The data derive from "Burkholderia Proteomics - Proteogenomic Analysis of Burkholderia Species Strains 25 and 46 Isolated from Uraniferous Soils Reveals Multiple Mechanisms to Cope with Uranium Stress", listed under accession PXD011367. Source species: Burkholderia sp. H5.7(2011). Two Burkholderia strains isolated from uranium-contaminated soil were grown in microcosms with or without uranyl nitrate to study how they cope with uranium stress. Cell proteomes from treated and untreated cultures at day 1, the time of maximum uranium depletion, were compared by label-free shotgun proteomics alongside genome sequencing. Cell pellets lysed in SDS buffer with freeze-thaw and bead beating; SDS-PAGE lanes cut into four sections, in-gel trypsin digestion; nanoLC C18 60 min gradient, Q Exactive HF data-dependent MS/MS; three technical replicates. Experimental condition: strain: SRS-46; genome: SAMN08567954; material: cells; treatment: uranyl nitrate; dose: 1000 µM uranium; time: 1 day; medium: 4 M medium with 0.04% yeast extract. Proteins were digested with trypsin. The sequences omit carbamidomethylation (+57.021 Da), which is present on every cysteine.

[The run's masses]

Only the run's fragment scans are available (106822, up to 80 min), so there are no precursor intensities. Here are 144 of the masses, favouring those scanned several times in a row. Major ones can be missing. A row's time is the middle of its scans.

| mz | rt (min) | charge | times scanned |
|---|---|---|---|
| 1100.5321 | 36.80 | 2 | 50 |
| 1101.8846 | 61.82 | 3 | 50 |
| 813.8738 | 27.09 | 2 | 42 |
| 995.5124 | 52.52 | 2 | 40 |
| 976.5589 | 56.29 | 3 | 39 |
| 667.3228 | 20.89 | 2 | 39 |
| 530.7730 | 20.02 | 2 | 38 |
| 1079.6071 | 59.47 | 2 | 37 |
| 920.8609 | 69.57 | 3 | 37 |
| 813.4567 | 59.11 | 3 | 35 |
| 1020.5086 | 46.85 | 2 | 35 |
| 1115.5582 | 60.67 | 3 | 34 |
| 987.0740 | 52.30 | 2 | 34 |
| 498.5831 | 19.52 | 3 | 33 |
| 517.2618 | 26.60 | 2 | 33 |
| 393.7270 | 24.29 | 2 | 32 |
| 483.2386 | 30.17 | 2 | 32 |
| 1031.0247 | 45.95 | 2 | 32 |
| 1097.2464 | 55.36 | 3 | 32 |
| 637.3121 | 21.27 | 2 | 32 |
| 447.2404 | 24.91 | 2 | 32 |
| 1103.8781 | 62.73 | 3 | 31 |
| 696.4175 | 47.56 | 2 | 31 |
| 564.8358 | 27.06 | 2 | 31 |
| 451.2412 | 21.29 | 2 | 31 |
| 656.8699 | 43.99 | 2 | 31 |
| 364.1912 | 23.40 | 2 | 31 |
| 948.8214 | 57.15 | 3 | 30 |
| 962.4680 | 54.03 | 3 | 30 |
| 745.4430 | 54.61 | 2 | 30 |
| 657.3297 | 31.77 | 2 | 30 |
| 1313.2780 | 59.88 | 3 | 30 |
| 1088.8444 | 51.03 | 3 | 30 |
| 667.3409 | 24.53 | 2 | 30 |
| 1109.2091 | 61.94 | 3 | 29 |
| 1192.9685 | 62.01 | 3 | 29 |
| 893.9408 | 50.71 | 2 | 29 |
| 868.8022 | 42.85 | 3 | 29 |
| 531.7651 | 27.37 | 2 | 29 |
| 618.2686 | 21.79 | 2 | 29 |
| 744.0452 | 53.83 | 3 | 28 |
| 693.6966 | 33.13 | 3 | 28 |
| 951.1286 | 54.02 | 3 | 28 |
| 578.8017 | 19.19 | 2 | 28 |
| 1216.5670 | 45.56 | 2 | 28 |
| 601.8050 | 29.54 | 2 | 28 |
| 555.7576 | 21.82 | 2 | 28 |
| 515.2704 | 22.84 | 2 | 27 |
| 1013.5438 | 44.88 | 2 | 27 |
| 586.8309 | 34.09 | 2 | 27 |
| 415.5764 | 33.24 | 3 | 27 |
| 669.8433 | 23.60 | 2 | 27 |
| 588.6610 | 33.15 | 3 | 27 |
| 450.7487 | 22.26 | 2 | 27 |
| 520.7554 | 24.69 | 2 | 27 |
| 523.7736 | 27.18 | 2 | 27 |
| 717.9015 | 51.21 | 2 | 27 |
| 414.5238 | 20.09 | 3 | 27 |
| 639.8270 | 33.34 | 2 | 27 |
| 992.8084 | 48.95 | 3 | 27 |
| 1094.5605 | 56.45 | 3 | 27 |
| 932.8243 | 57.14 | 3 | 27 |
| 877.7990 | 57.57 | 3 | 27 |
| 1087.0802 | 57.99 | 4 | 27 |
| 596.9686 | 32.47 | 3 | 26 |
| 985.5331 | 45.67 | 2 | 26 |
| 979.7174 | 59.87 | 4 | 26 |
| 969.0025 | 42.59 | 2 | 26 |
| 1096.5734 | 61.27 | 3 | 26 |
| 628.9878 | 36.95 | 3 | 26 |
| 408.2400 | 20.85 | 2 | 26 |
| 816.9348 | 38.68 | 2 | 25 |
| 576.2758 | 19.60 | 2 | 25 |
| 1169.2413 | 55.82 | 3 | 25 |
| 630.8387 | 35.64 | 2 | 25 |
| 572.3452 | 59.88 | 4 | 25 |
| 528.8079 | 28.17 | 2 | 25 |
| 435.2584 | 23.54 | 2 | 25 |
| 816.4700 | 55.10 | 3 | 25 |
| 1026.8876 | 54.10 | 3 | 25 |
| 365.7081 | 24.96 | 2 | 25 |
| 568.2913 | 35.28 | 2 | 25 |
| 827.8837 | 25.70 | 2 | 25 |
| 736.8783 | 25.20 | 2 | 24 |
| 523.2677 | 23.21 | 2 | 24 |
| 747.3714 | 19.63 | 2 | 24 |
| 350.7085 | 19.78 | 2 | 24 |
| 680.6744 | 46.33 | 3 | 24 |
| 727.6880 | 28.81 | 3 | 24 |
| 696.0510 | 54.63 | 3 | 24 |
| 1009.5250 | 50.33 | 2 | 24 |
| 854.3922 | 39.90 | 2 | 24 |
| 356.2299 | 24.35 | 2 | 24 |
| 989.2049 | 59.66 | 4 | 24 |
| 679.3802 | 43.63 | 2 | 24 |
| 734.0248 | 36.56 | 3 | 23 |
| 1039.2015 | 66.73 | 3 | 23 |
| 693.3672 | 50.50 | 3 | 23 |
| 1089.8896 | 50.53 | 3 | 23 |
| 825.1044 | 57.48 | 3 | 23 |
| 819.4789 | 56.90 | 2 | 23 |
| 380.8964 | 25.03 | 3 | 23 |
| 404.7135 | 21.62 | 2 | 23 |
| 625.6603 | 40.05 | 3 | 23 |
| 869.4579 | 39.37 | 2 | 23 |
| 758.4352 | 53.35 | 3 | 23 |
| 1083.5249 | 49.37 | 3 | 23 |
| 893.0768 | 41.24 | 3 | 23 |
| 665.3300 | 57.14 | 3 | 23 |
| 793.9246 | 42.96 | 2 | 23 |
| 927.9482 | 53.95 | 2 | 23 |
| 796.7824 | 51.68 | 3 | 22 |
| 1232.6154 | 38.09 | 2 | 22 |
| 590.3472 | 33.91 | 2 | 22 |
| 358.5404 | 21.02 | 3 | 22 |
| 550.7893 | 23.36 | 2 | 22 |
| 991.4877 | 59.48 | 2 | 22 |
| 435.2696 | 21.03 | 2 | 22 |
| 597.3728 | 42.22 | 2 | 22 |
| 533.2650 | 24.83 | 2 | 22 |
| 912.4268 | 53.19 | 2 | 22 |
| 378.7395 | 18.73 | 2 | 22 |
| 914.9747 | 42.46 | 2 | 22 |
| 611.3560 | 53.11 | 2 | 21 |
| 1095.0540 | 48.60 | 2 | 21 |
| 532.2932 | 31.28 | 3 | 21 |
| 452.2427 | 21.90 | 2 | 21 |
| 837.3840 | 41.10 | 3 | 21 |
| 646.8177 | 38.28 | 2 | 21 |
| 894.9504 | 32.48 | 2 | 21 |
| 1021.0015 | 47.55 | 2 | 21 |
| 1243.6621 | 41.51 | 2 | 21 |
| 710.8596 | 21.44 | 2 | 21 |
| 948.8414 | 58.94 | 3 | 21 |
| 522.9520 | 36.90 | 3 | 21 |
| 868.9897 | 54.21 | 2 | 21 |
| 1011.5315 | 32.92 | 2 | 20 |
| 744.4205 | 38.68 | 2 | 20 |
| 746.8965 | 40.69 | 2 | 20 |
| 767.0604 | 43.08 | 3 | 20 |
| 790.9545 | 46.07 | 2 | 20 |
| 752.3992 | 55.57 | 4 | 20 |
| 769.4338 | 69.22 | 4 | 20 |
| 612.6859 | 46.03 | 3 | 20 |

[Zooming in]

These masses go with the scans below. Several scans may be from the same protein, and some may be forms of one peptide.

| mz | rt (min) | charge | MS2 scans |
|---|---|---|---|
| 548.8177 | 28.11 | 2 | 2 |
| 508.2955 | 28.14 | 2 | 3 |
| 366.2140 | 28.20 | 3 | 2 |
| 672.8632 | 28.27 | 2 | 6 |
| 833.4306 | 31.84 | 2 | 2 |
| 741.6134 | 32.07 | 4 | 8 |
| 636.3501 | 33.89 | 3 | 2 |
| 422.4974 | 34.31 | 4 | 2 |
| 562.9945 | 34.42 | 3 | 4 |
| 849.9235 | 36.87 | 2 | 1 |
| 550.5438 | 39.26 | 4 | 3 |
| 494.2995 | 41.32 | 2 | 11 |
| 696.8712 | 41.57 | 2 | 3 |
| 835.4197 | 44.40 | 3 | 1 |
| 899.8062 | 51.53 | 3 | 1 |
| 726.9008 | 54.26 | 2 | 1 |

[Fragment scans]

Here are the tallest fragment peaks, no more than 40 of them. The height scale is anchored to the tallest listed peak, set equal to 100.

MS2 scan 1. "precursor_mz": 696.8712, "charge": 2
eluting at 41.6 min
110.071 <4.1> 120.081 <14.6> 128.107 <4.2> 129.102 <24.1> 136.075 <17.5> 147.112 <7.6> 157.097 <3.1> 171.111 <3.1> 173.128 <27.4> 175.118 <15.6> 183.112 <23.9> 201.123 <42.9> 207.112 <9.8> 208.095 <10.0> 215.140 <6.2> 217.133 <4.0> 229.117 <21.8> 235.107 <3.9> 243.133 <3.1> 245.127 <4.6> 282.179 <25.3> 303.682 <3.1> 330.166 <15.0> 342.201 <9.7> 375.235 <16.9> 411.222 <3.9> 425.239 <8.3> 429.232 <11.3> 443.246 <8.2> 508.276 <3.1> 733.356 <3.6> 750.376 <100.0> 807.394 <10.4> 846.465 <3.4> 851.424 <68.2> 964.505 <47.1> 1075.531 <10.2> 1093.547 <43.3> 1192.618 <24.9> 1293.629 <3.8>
Peak assignments:
175.118,y1
375.235,y3
750.376,y6
851.424,y7
964.505,y8
1093.547,y9
1192.618,y10
201.123,b2
429.232,b4
733.356,y6-NH3
1075.531,y9-H2O
183.112,b2-H2O
282.179,b3-H2O
411.222,b4-H2O
173.128,a2
215.140,LT internal
229.117,VE internal
243.133,EL internal
330.166,TVE internal
342.201,VEL internal
443.246,TVEL internal
136.075,imm(Y)
Top hit: VTVELTPYDLSR, probability 99%
Protein: Translation initiation factor IF-1 (infA, A0A081V0W5, Burkholderia cepacia)

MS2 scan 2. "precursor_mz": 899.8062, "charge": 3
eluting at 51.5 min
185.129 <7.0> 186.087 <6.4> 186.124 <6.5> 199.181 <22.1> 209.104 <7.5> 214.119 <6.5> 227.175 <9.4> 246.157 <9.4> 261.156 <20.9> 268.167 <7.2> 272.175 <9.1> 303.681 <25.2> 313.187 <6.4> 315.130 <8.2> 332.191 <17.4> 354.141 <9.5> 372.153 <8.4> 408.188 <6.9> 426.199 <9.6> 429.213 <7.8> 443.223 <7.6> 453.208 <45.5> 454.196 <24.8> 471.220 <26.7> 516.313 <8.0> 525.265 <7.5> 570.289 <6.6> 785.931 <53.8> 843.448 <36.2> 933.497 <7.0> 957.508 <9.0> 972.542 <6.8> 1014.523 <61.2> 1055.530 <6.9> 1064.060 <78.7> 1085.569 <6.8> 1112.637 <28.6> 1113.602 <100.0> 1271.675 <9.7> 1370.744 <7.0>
Peak assignments:
261.156,y3
332.191,y4
516.313,y6
785.931,y17²⁺
843.448,y18²⁺
957.508,y20²⁺
1014.523,y21²⁺
1064.060,y22²⁺
1113.602,y23²⁺
372.153,b4
471.220,b5
570.289,b6
186.124,y2-H2O
1055.530,y22-NH3²⁺
354.141,b4-H2O
453.208,b5-H2O
454.196,b5-NH3
443.223,a5
185.129,IA internal
186.087,AN internal
214.119,NV internal
313.187,NVV internal
315.130,N[Deamidated]GAA internal
Top hit: EGANVVVNDLN[Deamidated]GAAAERVASEIALAGGK at M+1, probability 90%
Protein: SDR family oxidoreductase (JAO13_19170, A0A8E1S484, Burkholderia cepacia)

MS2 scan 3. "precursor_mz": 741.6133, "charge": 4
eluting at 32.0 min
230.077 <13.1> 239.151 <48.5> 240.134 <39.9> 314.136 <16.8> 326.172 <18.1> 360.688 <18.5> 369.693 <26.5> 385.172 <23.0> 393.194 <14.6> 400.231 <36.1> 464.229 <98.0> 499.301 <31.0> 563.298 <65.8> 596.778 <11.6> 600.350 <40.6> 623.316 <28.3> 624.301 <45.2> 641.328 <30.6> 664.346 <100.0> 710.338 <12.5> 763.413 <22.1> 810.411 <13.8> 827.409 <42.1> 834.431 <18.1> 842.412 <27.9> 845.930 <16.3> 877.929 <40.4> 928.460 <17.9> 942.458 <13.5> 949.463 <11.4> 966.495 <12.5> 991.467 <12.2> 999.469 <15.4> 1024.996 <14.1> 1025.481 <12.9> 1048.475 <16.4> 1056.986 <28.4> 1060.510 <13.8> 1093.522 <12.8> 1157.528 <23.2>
Peak assignments: none
Top hit: none found

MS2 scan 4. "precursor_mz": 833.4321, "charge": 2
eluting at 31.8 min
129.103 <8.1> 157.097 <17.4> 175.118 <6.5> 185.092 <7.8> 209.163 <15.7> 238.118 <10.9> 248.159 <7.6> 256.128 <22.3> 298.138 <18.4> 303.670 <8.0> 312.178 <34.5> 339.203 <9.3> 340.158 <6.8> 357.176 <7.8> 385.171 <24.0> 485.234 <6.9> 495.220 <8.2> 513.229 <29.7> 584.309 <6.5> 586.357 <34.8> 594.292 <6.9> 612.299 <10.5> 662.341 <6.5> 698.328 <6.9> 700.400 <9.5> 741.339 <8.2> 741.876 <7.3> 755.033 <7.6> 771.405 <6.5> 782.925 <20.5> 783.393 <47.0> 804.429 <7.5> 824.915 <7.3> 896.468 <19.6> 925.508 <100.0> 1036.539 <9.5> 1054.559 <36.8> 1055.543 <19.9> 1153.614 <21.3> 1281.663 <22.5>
Peak assignments:
248.159,y2
586.357,y5
700.400,y6
925.508,y9
1054.559,y10
1153.614,y11
1281.663,y13
185.092,b2
256.128,b3
385.171,b4
513.229,b6
612.299,b7
741.339,b8
129.103,y1-H2O
1036.539,y10-H2O
238.118,b3-H2O
495.220,b6-H2O
594.292,b7-H2O
157.097,a2
357.176,a4
485.234,a6
824.915,precursor-NH3²⁺
298.138,PAE internal
339.203,PLQ internal
340.158,PGAN internal
Top hit: SPAEGAVEPGANPLQTK, probability 99%
Protein: Ribonuclease P protein component (rnpA, A0A0J5XDA9, Burkholderia cepacia)

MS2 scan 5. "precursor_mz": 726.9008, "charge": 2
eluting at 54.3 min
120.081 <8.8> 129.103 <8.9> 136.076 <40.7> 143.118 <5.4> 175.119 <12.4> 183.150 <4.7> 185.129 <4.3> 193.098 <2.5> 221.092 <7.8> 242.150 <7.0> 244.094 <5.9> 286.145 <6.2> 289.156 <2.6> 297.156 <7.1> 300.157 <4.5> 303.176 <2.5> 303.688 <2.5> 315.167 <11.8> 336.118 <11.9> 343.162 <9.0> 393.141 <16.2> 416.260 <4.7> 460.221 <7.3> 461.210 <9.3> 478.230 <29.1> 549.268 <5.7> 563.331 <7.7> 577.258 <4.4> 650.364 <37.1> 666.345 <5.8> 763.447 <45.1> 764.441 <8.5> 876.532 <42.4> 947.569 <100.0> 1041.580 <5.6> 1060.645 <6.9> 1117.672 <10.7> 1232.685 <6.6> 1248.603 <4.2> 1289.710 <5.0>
Peak assignments:
175.119,y1
303.176,y2
416.260,y3
563.331,y4
650.364,y5
763.447,y6
876.532,y7
947.569,y8
1060.645,y9
1117.672,y10
1232.685,y11
1289.710,y12
221.092,b2
336.118,b3
393.141,b4
577.258,b6
193.098,a2
549.268,a6
185.129,LA internal
242.150,LQ internal
120.081,imm(F)
136.076,imm(Y)
Top hit: YGDGLALLSFLQR, probability 99%
Protein: LuxR family transcriptional regulator (VL15_34375, A0A0J5WFT5, Burkholderia cepacia)
Probable second peptide in the scan: GADVVMMLLPDEQIADVYAK, charge 3, m/z 726.70; its peaks: b3 244.094, b4 343.162, y6 666.345, y11 1248.603

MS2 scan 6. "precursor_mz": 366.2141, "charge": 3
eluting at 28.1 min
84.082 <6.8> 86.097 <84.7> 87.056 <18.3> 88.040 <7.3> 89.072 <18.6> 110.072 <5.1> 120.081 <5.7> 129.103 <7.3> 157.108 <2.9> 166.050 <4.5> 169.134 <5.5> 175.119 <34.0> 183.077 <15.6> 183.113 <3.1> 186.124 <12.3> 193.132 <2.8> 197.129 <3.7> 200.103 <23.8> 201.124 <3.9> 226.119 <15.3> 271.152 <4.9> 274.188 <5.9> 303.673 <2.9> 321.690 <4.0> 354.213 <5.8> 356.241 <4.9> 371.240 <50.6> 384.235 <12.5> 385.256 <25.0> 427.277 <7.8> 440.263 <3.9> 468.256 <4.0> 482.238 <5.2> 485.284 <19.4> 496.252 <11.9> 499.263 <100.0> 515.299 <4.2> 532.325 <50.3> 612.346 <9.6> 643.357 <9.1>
Peak assignments:
175.119,y1
274.188,y2
371.240,y3
186.124,y3²⁺
485.284,y4
271.152,b3
384.235,b4
499.263,b5
612.346,b6
157.108,y1-H2O
354.213,y3-NH3
468.256,y4-NH3
482.238,b5-NH3
356.241,a4
169.134,PV-CO internal
197.129,PV internal
86.097,imm(L/I)
87.056,imm(N)
88.040,imm(D)
Top hit: RGGLDINPVR, probability 99%
Protein: NADPH-dependent 7-cyano-7-deazaguanine reductase (queF, A0AAW3N183, Burkholderia ubonensis)

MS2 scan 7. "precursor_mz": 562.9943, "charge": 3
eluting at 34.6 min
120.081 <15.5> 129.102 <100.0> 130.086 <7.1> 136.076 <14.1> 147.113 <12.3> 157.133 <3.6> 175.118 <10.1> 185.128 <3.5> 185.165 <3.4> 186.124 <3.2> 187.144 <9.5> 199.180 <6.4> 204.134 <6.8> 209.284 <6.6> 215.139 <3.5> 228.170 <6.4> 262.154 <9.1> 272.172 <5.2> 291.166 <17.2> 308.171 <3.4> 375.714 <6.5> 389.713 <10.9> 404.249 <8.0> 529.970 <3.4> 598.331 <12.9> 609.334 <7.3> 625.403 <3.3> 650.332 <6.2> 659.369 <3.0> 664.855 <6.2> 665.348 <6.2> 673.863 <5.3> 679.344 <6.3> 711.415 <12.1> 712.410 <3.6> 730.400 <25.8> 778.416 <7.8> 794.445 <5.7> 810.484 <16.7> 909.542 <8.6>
Peak assignments:
147.113,y1
204.134,y2
291.166,y3
404.249,y4
598.331,y6
711.415,y7
810.484,y8
909.542,y9
609.334,y12²⁺
673.863,y13²⁺
730.400,y14²⁺
794.445,y15²⁺
529.970,y15³⁺
228.170,b2
778.416,b7
389.713,b7²⁺
129.102,y1-H2O
130.086,y1-NH3
186.124,y2-H2O
262.154,y5-H2O²⁺
664.855,y13-H2O²⁺
665.348,y13-NH3²⁺
308.171,LGH internal
Top hit: VKLENGHVVLGHISGK, probability 99%
Protein: Translation initiation factor IF-1 (infA, A0A081V0W5, Burkholderia cepacia)

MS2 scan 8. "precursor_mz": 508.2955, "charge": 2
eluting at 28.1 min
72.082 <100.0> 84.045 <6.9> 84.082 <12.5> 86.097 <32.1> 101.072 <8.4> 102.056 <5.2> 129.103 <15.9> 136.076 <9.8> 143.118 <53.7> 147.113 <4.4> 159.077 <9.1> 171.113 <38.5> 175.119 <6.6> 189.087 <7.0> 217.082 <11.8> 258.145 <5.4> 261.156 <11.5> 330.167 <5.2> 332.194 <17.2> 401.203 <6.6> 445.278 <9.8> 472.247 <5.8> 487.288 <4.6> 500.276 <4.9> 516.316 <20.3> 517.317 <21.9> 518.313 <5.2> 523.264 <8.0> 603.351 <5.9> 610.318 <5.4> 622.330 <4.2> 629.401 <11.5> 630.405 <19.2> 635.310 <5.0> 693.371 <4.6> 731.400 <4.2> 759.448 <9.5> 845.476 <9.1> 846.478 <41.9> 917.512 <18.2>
Peak assignments:
147.113,y1
261.156,y3
332.194,y4
445.278,y5
516.316,y6
629.401,y7
845.476,y9
171.113,b2
258.145,b3
500.276,b5
129.103,y1-H2O
143.118,a2
159.077,AS internal
189.087,SE-CO internal
217.082,SE internal
330.167,SEI internal
401.203,ASEI internal
72.082,imm(V)
84.045,imm(E-H2O)
84.082,imm(K-NH3)
86.097,imm(L/I)
102.056,imm(E)
Top hit: VASEIALAGGK, probability 99%
Protein: SDR family oxidoreductase (JAO13_19170, A0A8E1S484, Burkholderia cepacia)

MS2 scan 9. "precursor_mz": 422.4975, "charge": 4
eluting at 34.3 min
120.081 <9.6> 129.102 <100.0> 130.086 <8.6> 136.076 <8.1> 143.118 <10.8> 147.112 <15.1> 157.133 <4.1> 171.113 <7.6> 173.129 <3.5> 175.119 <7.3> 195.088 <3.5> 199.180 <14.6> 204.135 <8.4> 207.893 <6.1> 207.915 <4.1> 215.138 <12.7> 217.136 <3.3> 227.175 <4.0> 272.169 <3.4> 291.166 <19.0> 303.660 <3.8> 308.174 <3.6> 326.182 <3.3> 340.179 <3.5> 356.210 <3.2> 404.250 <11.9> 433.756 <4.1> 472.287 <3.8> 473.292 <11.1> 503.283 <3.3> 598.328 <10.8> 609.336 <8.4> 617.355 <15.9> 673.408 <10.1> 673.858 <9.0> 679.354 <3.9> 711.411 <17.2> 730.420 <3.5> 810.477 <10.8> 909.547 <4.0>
The same neutral mass as scan 7, in a different charge state and at about the same time. The peaks in common include scan 7's y3, y4, y6, y7, y8, y9, y12²⁺ and y13²⁺.
Peak assignments:
147.112,y1
204.135,y2
291.166,y3
404.250,y4
598.328,y6
711.411,y7
356.210,y7²⁺
810.477,y8
909.547,y9
609.336,y12²⁺
673.858,y13²⁺
129.102,y1-H2O
130.086,y1-NH3
Top hit: VKLENGHVVLGHISGK, probability 99%
Protein: Translation initiation factor IF-1 (infA, A0A081V0W5, Burkholderia cepacia)

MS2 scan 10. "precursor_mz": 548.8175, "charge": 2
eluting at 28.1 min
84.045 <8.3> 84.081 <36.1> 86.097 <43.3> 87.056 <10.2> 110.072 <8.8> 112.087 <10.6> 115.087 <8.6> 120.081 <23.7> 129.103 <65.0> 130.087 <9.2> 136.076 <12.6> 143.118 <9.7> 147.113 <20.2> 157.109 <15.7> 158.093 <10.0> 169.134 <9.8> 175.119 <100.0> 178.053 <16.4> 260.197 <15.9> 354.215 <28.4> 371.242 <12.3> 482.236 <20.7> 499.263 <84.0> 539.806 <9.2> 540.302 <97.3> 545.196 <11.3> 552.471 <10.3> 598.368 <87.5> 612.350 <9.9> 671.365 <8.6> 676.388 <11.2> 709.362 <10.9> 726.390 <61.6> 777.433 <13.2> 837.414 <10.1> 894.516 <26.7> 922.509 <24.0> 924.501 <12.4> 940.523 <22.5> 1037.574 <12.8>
Same neutral mass as scan 6, at another charge and at about the same time. Recurring here: scan 6's b5, b6, y1 and y3.
Peak assignments:
175.119,y1
371.242,y3
598.368,y5
940.523,y9
499.263,b5
612.350,b6
726.390,b7
922.509,b9
157.109,y1-H2O
158.093,y1-NH3
354.215,y3-NH3
482.236,b5-NH3
709.362,b7-NH3
894.516,a9
539.806,precursor-H2O²⁺
540.302,precursor-NH3²⁺
86.097,imm(L/I)
87.056,imm(N)
112.087,imm(R-NH3)
Top hit: RGGLDINPVR, probability 99%
Protein: NADPH-dependent 7-cyano-7-deazaguanine reductase (queF, A0AAW3N183, Burkholderia ubonensis)

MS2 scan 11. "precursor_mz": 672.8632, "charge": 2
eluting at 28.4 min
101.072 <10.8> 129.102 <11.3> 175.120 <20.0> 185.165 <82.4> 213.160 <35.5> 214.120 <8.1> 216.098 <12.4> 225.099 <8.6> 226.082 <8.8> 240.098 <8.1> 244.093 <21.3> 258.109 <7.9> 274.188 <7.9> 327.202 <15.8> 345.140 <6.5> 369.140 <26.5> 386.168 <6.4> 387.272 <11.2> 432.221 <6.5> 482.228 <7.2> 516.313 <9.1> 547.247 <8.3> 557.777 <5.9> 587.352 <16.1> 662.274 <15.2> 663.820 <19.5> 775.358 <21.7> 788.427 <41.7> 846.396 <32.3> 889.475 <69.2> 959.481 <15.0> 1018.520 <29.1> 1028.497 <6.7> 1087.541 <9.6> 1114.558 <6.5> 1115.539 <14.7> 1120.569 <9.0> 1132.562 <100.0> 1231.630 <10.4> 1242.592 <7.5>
Peak assignments: none
Top hit: no confident match

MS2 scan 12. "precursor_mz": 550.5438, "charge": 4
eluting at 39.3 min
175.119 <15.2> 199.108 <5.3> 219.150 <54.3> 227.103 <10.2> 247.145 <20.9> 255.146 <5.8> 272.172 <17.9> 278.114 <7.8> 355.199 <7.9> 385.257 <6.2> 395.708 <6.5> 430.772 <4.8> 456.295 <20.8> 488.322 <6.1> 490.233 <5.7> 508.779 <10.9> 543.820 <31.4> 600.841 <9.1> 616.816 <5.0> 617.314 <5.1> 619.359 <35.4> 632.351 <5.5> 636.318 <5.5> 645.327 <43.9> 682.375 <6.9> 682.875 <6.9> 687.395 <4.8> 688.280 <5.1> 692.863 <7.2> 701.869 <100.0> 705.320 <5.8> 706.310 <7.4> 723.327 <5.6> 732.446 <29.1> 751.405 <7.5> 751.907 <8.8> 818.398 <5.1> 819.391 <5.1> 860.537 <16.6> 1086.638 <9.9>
Peak assignments:
175.119,y1
272.172,y2
385.257,y3
456.295,y4
619.359,y5
732.446,y6
860.537,y7
430.772,y7²⁺
1086.638,y9
543.820,y9²⁺
600.841,y10²⁺
682.375,y11²⁺
723.327,b6
255.146,y2-NH3
490.233,b4-NH3
705.320,b6-H2O
706.310,b6-NH3
819.391,b7-NH3
199.108,PE-CO internal
227.103,PE internal
278.114,YN internal
355.199,PEK internal
682.875,y11²⁺ isotope
Top hit: QSKYESIYNPEKLYAIPR, probability 99%
Protein: NADPH-dependent 7-cyano-7-deazaguanine reductase (queF, A0AAW3N183, Burkholderia ubonensis)

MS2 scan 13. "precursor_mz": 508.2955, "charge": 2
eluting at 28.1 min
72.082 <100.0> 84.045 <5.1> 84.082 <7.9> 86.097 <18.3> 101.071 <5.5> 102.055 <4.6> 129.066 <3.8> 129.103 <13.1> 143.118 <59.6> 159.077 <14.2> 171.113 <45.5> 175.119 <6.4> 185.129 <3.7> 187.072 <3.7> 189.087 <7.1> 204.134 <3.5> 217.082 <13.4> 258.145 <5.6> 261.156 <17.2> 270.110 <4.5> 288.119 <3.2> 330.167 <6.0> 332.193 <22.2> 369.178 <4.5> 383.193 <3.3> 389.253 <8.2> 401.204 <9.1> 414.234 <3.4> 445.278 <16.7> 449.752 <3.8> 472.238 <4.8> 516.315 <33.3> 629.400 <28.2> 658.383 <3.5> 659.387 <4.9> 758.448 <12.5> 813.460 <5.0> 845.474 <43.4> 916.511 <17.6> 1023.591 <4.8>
The same precursor as scan 8 and at about the same time. Shared peaks include that scan's b2, b3, y3, y4, y5, y6, y7 and y9.
Peak assignments:
204.134,y2
261.156,y3
332.193,y4
445.278,y5
516.315,y6
629.400,y7
758.448,y8
845.474,y9
916.511,y10
171.113,b2
258.145,b3
129.103,y1-H2O
414.234,y9-H2O²⁺
449.752,y10-H2O²⁺
369.178,b4-H2O
143.118,a2
101.071,AG-CO internal
129.066,AG internal
159.077,AS internal
185.129,IA internal
189.087,SE-CO internal
217.082,SE internal
270.110,ASE-H2O internal
288.119,ASE internal
330.167,SEI internal
401.204,ASEI internal
72.082,imm(V)
84.045,imm(E-H2O)
84.082,imm(K-NH3)
86.097,imm(L/I)
102.055,imm(E)
Top hit: VASEIALAGGK, probability 99%
Protein: SDR family oxidoreductase (JAO13_19170, A0A8E1S484, Burkholderia cepacia)

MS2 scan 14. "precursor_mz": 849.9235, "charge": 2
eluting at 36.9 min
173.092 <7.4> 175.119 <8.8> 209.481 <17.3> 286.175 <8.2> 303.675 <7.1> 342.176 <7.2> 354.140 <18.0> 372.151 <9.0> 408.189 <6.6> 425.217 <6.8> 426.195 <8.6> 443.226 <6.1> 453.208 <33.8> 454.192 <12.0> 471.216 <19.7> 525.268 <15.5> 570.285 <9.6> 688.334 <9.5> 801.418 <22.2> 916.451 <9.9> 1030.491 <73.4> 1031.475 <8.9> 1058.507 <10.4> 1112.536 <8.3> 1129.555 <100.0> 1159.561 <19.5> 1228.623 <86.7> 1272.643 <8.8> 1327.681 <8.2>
Peak assignments:
175.119,y1
688.334,y7
801.418,y8
916.451,y9
1030.491,y10
1129.555,y11
1228.623,y12
1327.681,y13
372.151,b4
471.216,b5
570.285,b6
1112.536,y11-NH3
354.140,b4-H2O
453.208,b5-H2O
454.192,b5-NH3
443.226,a5
342.176,GANV internal
Top hit: EGANVVVNDLNGAAAER, probability 99%
Protein: SDR family oxidoreductase (JAO13_19170, A0A8E1S484, Burkholderia cepacia)

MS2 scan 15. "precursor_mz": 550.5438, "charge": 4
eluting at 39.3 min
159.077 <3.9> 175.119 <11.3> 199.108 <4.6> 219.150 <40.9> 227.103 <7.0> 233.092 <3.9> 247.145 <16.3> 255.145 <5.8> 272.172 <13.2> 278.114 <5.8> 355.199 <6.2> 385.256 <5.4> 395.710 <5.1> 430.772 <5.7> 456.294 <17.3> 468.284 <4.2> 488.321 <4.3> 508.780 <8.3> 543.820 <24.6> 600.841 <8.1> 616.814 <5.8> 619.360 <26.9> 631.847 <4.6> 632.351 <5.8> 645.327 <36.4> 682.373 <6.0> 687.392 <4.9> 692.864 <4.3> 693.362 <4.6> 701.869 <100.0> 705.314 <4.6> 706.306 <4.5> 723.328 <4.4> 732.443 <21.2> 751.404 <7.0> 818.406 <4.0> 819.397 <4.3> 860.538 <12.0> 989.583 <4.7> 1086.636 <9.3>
Same precursor as scan 12 and at about the same time. Shared peaks include that scan's y5, y6, y7, y7²⁺, y9, y9²⁺, y10²⁺ and y11²⁺.
Peak assignments:
175.119,y1
272.172,y2
385.256,y3
456.294,y4
619.360,y5
732.443,y6
860.538,y7
430.772,y7²⁺
989.583,y8
1086.636,y9
543.820,y9²⁺
600.841,y10²⁺
682.373,y11²⁺
723.328,b6
255.145,y2-NH3
706.306,b6-NH3
818.406,b7-H2O
819.397,b7-NH3
199.108,PE-CO internal
227.103,PE internal
278.114,YN internal
355.199,PEK internal
468.284,PEKL internal
Top hit: QSKYESIYNPEKLYAIPR, probability 99%
Protein: NADPH-dependent 7-cyano-7-deazaguanine reductase (queF, A0AAW3N183, Burkholderia ubonensis)

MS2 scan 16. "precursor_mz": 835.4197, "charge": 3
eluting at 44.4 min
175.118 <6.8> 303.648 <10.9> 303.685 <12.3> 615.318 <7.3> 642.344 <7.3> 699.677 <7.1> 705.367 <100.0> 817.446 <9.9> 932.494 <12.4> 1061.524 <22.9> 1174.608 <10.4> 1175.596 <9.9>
Peak assignments:
175.118,y1
705.367,y6
932.494,y8
1061.524,y9
1174.608,y10
642.344,b6
Top hit: AKDDVIQM[Oxidation]QGEVIENLPNATFR, probability 90%
Protein: Translation initiation factor IF-1 (infA, A0A081V0W5, Burkholderia cepacia)

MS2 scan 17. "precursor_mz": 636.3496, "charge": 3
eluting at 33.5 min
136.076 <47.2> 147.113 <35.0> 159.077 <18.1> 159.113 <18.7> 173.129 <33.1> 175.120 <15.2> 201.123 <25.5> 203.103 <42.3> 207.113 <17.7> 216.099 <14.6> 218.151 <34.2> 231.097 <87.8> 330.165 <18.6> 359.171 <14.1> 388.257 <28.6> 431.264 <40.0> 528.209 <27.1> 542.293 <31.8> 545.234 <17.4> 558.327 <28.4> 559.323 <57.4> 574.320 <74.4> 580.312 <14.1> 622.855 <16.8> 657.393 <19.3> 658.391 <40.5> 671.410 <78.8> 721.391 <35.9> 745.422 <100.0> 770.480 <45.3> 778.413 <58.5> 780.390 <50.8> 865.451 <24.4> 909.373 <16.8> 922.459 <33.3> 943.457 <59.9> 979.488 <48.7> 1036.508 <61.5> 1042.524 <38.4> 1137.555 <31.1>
Peak assignments:
147.113,y1
218.151,y2
388.257,y4
574.320,y6
721.391,y7
778.413,y8
865.451,y9
922.459,y10
979.488,y11
1036.508,y12
1137.555,y13
201.123,b2
558.327,b6
671.410,b7
770.480,b8
780.390,b18-NH3²⁺
173.129,a2
159.077,TG internal
216.099,TGG internal
Top hit: LSGKTAIVTGGGSGFGEGIAK, probability 99%
Protein: SDR family oxidoreductase (JAO13_19170, A0A8E1S484, Burkholderia cepacia)

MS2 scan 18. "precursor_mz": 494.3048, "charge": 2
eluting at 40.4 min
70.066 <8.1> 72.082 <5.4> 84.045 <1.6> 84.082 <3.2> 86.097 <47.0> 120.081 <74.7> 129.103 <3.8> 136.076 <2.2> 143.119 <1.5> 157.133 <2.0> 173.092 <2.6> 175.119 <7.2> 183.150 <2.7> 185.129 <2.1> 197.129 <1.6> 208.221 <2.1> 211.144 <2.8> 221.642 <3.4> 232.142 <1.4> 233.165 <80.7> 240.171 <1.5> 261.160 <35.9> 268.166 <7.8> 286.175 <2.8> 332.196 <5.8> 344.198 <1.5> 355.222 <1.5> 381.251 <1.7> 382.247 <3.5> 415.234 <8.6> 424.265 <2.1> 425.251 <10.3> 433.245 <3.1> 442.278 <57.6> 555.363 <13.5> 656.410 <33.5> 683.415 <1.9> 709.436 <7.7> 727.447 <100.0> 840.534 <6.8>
Peak assignments:
175.119,y1
232.142,y2
442.278,y4
221.642,y4²⁺
555.363,y5
656.410,y6
727.447,y7
840.534,y8
261.160,b2
332.196,b3
433.245,b4
424.265,y4-H2O
425.251,y4-NH3
709.436,y7-H2O
355.222,y7-H2O²⁺
415.234,b4-H2O
233.165,a2
157.133,LA-CO internal
173.092,AT internal
183.150,IP-CO internal
185.129,LA internal
211.144,IP internal
268.166,PLG internal
286.175,LAT internal
381.251,IPLG internal
70.066,imm(P)
86.097,imm(L/I)
120.081,imm(F)
Top hit: FLATIPLGR, probability 99%
Protein: SDR family oxidoreductase (JAO13_19170, A0A8E1S484, Burkholderia cepacia)

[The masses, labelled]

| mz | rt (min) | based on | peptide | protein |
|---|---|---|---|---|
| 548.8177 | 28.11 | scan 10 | RGGLDINPVR | queF |
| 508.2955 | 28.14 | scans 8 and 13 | VASEIALAGGK | SDR family oxidoreductase (A0A8E1S484) |
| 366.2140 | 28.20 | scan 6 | RGGLDINPVR | queF |
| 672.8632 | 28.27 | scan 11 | unknown | - |
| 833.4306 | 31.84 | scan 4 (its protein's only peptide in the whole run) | SPAEGAVEPGANPLQTK | rnpA (rests on one peptide) |
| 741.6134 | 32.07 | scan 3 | unknown | - |
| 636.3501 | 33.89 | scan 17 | LSGKTAIVTGGGSGFGEGIAK | SDR family oxidoreductase (A0A8E1S484) |
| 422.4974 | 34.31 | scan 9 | VKLENGHVVLGHISGK | infA |
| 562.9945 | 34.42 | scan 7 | VKLENGHVVLGHISGK | infA |
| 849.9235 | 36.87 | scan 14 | EGANVVVNDLNGAAAER | SDR family oxidoreductase (A0A8E1S484) |
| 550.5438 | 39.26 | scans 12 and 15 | QSKYESIYNPEKLYAIPR | queF |
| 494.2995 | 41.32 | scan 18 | FLATIPLGR | SDR family oxidoreductase (A0A8E1S484) |
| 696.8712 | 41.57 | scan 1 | VTVELTPYDLSR | infA |
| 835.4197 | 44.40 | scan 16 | AKDDVIQM[Oxidation]QGEVIENLPNATFR | infA |
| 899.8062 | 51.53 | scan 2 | EGANVVVNDLN[Deamidated]GAAAERVASEIALAGGK at M+1 | SDR family oxidoreductase (A0A8E1S484) |
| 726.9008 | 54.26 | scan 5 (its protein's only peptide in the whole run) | YGDGLALLSFLQR | LuxR family transcriptional regulator (A0A0J5WFT5) (rests on one peptide) |

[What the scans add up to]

- Scans 1, 7, 9 and 16: 3 peptides of Translation initiation factor IF-1 (infA, A0A081V0W5, Burkholderia cepacia). These scans cover residues 2-39 and 53-64 of its 72 residues.
- Scans 2, 8, 13, 14, 17 and 18: 5 peptides of SDR family oxidoreductase (JAO13_19170, A0A8E1S484, Burkholderia cepacia). These scans cover residues 3-23, 28-55 and 209-217 of its 252 residues.
- Scans 6, 10, 12 and 15: 2 peptides of NADPH-dependent 7-cyano-7-deazaguanine reductase (queF, A0AAW3N183, Burkholderia ubonensis). These scans cover residues 18-35 and 254-263 of its 279 residues.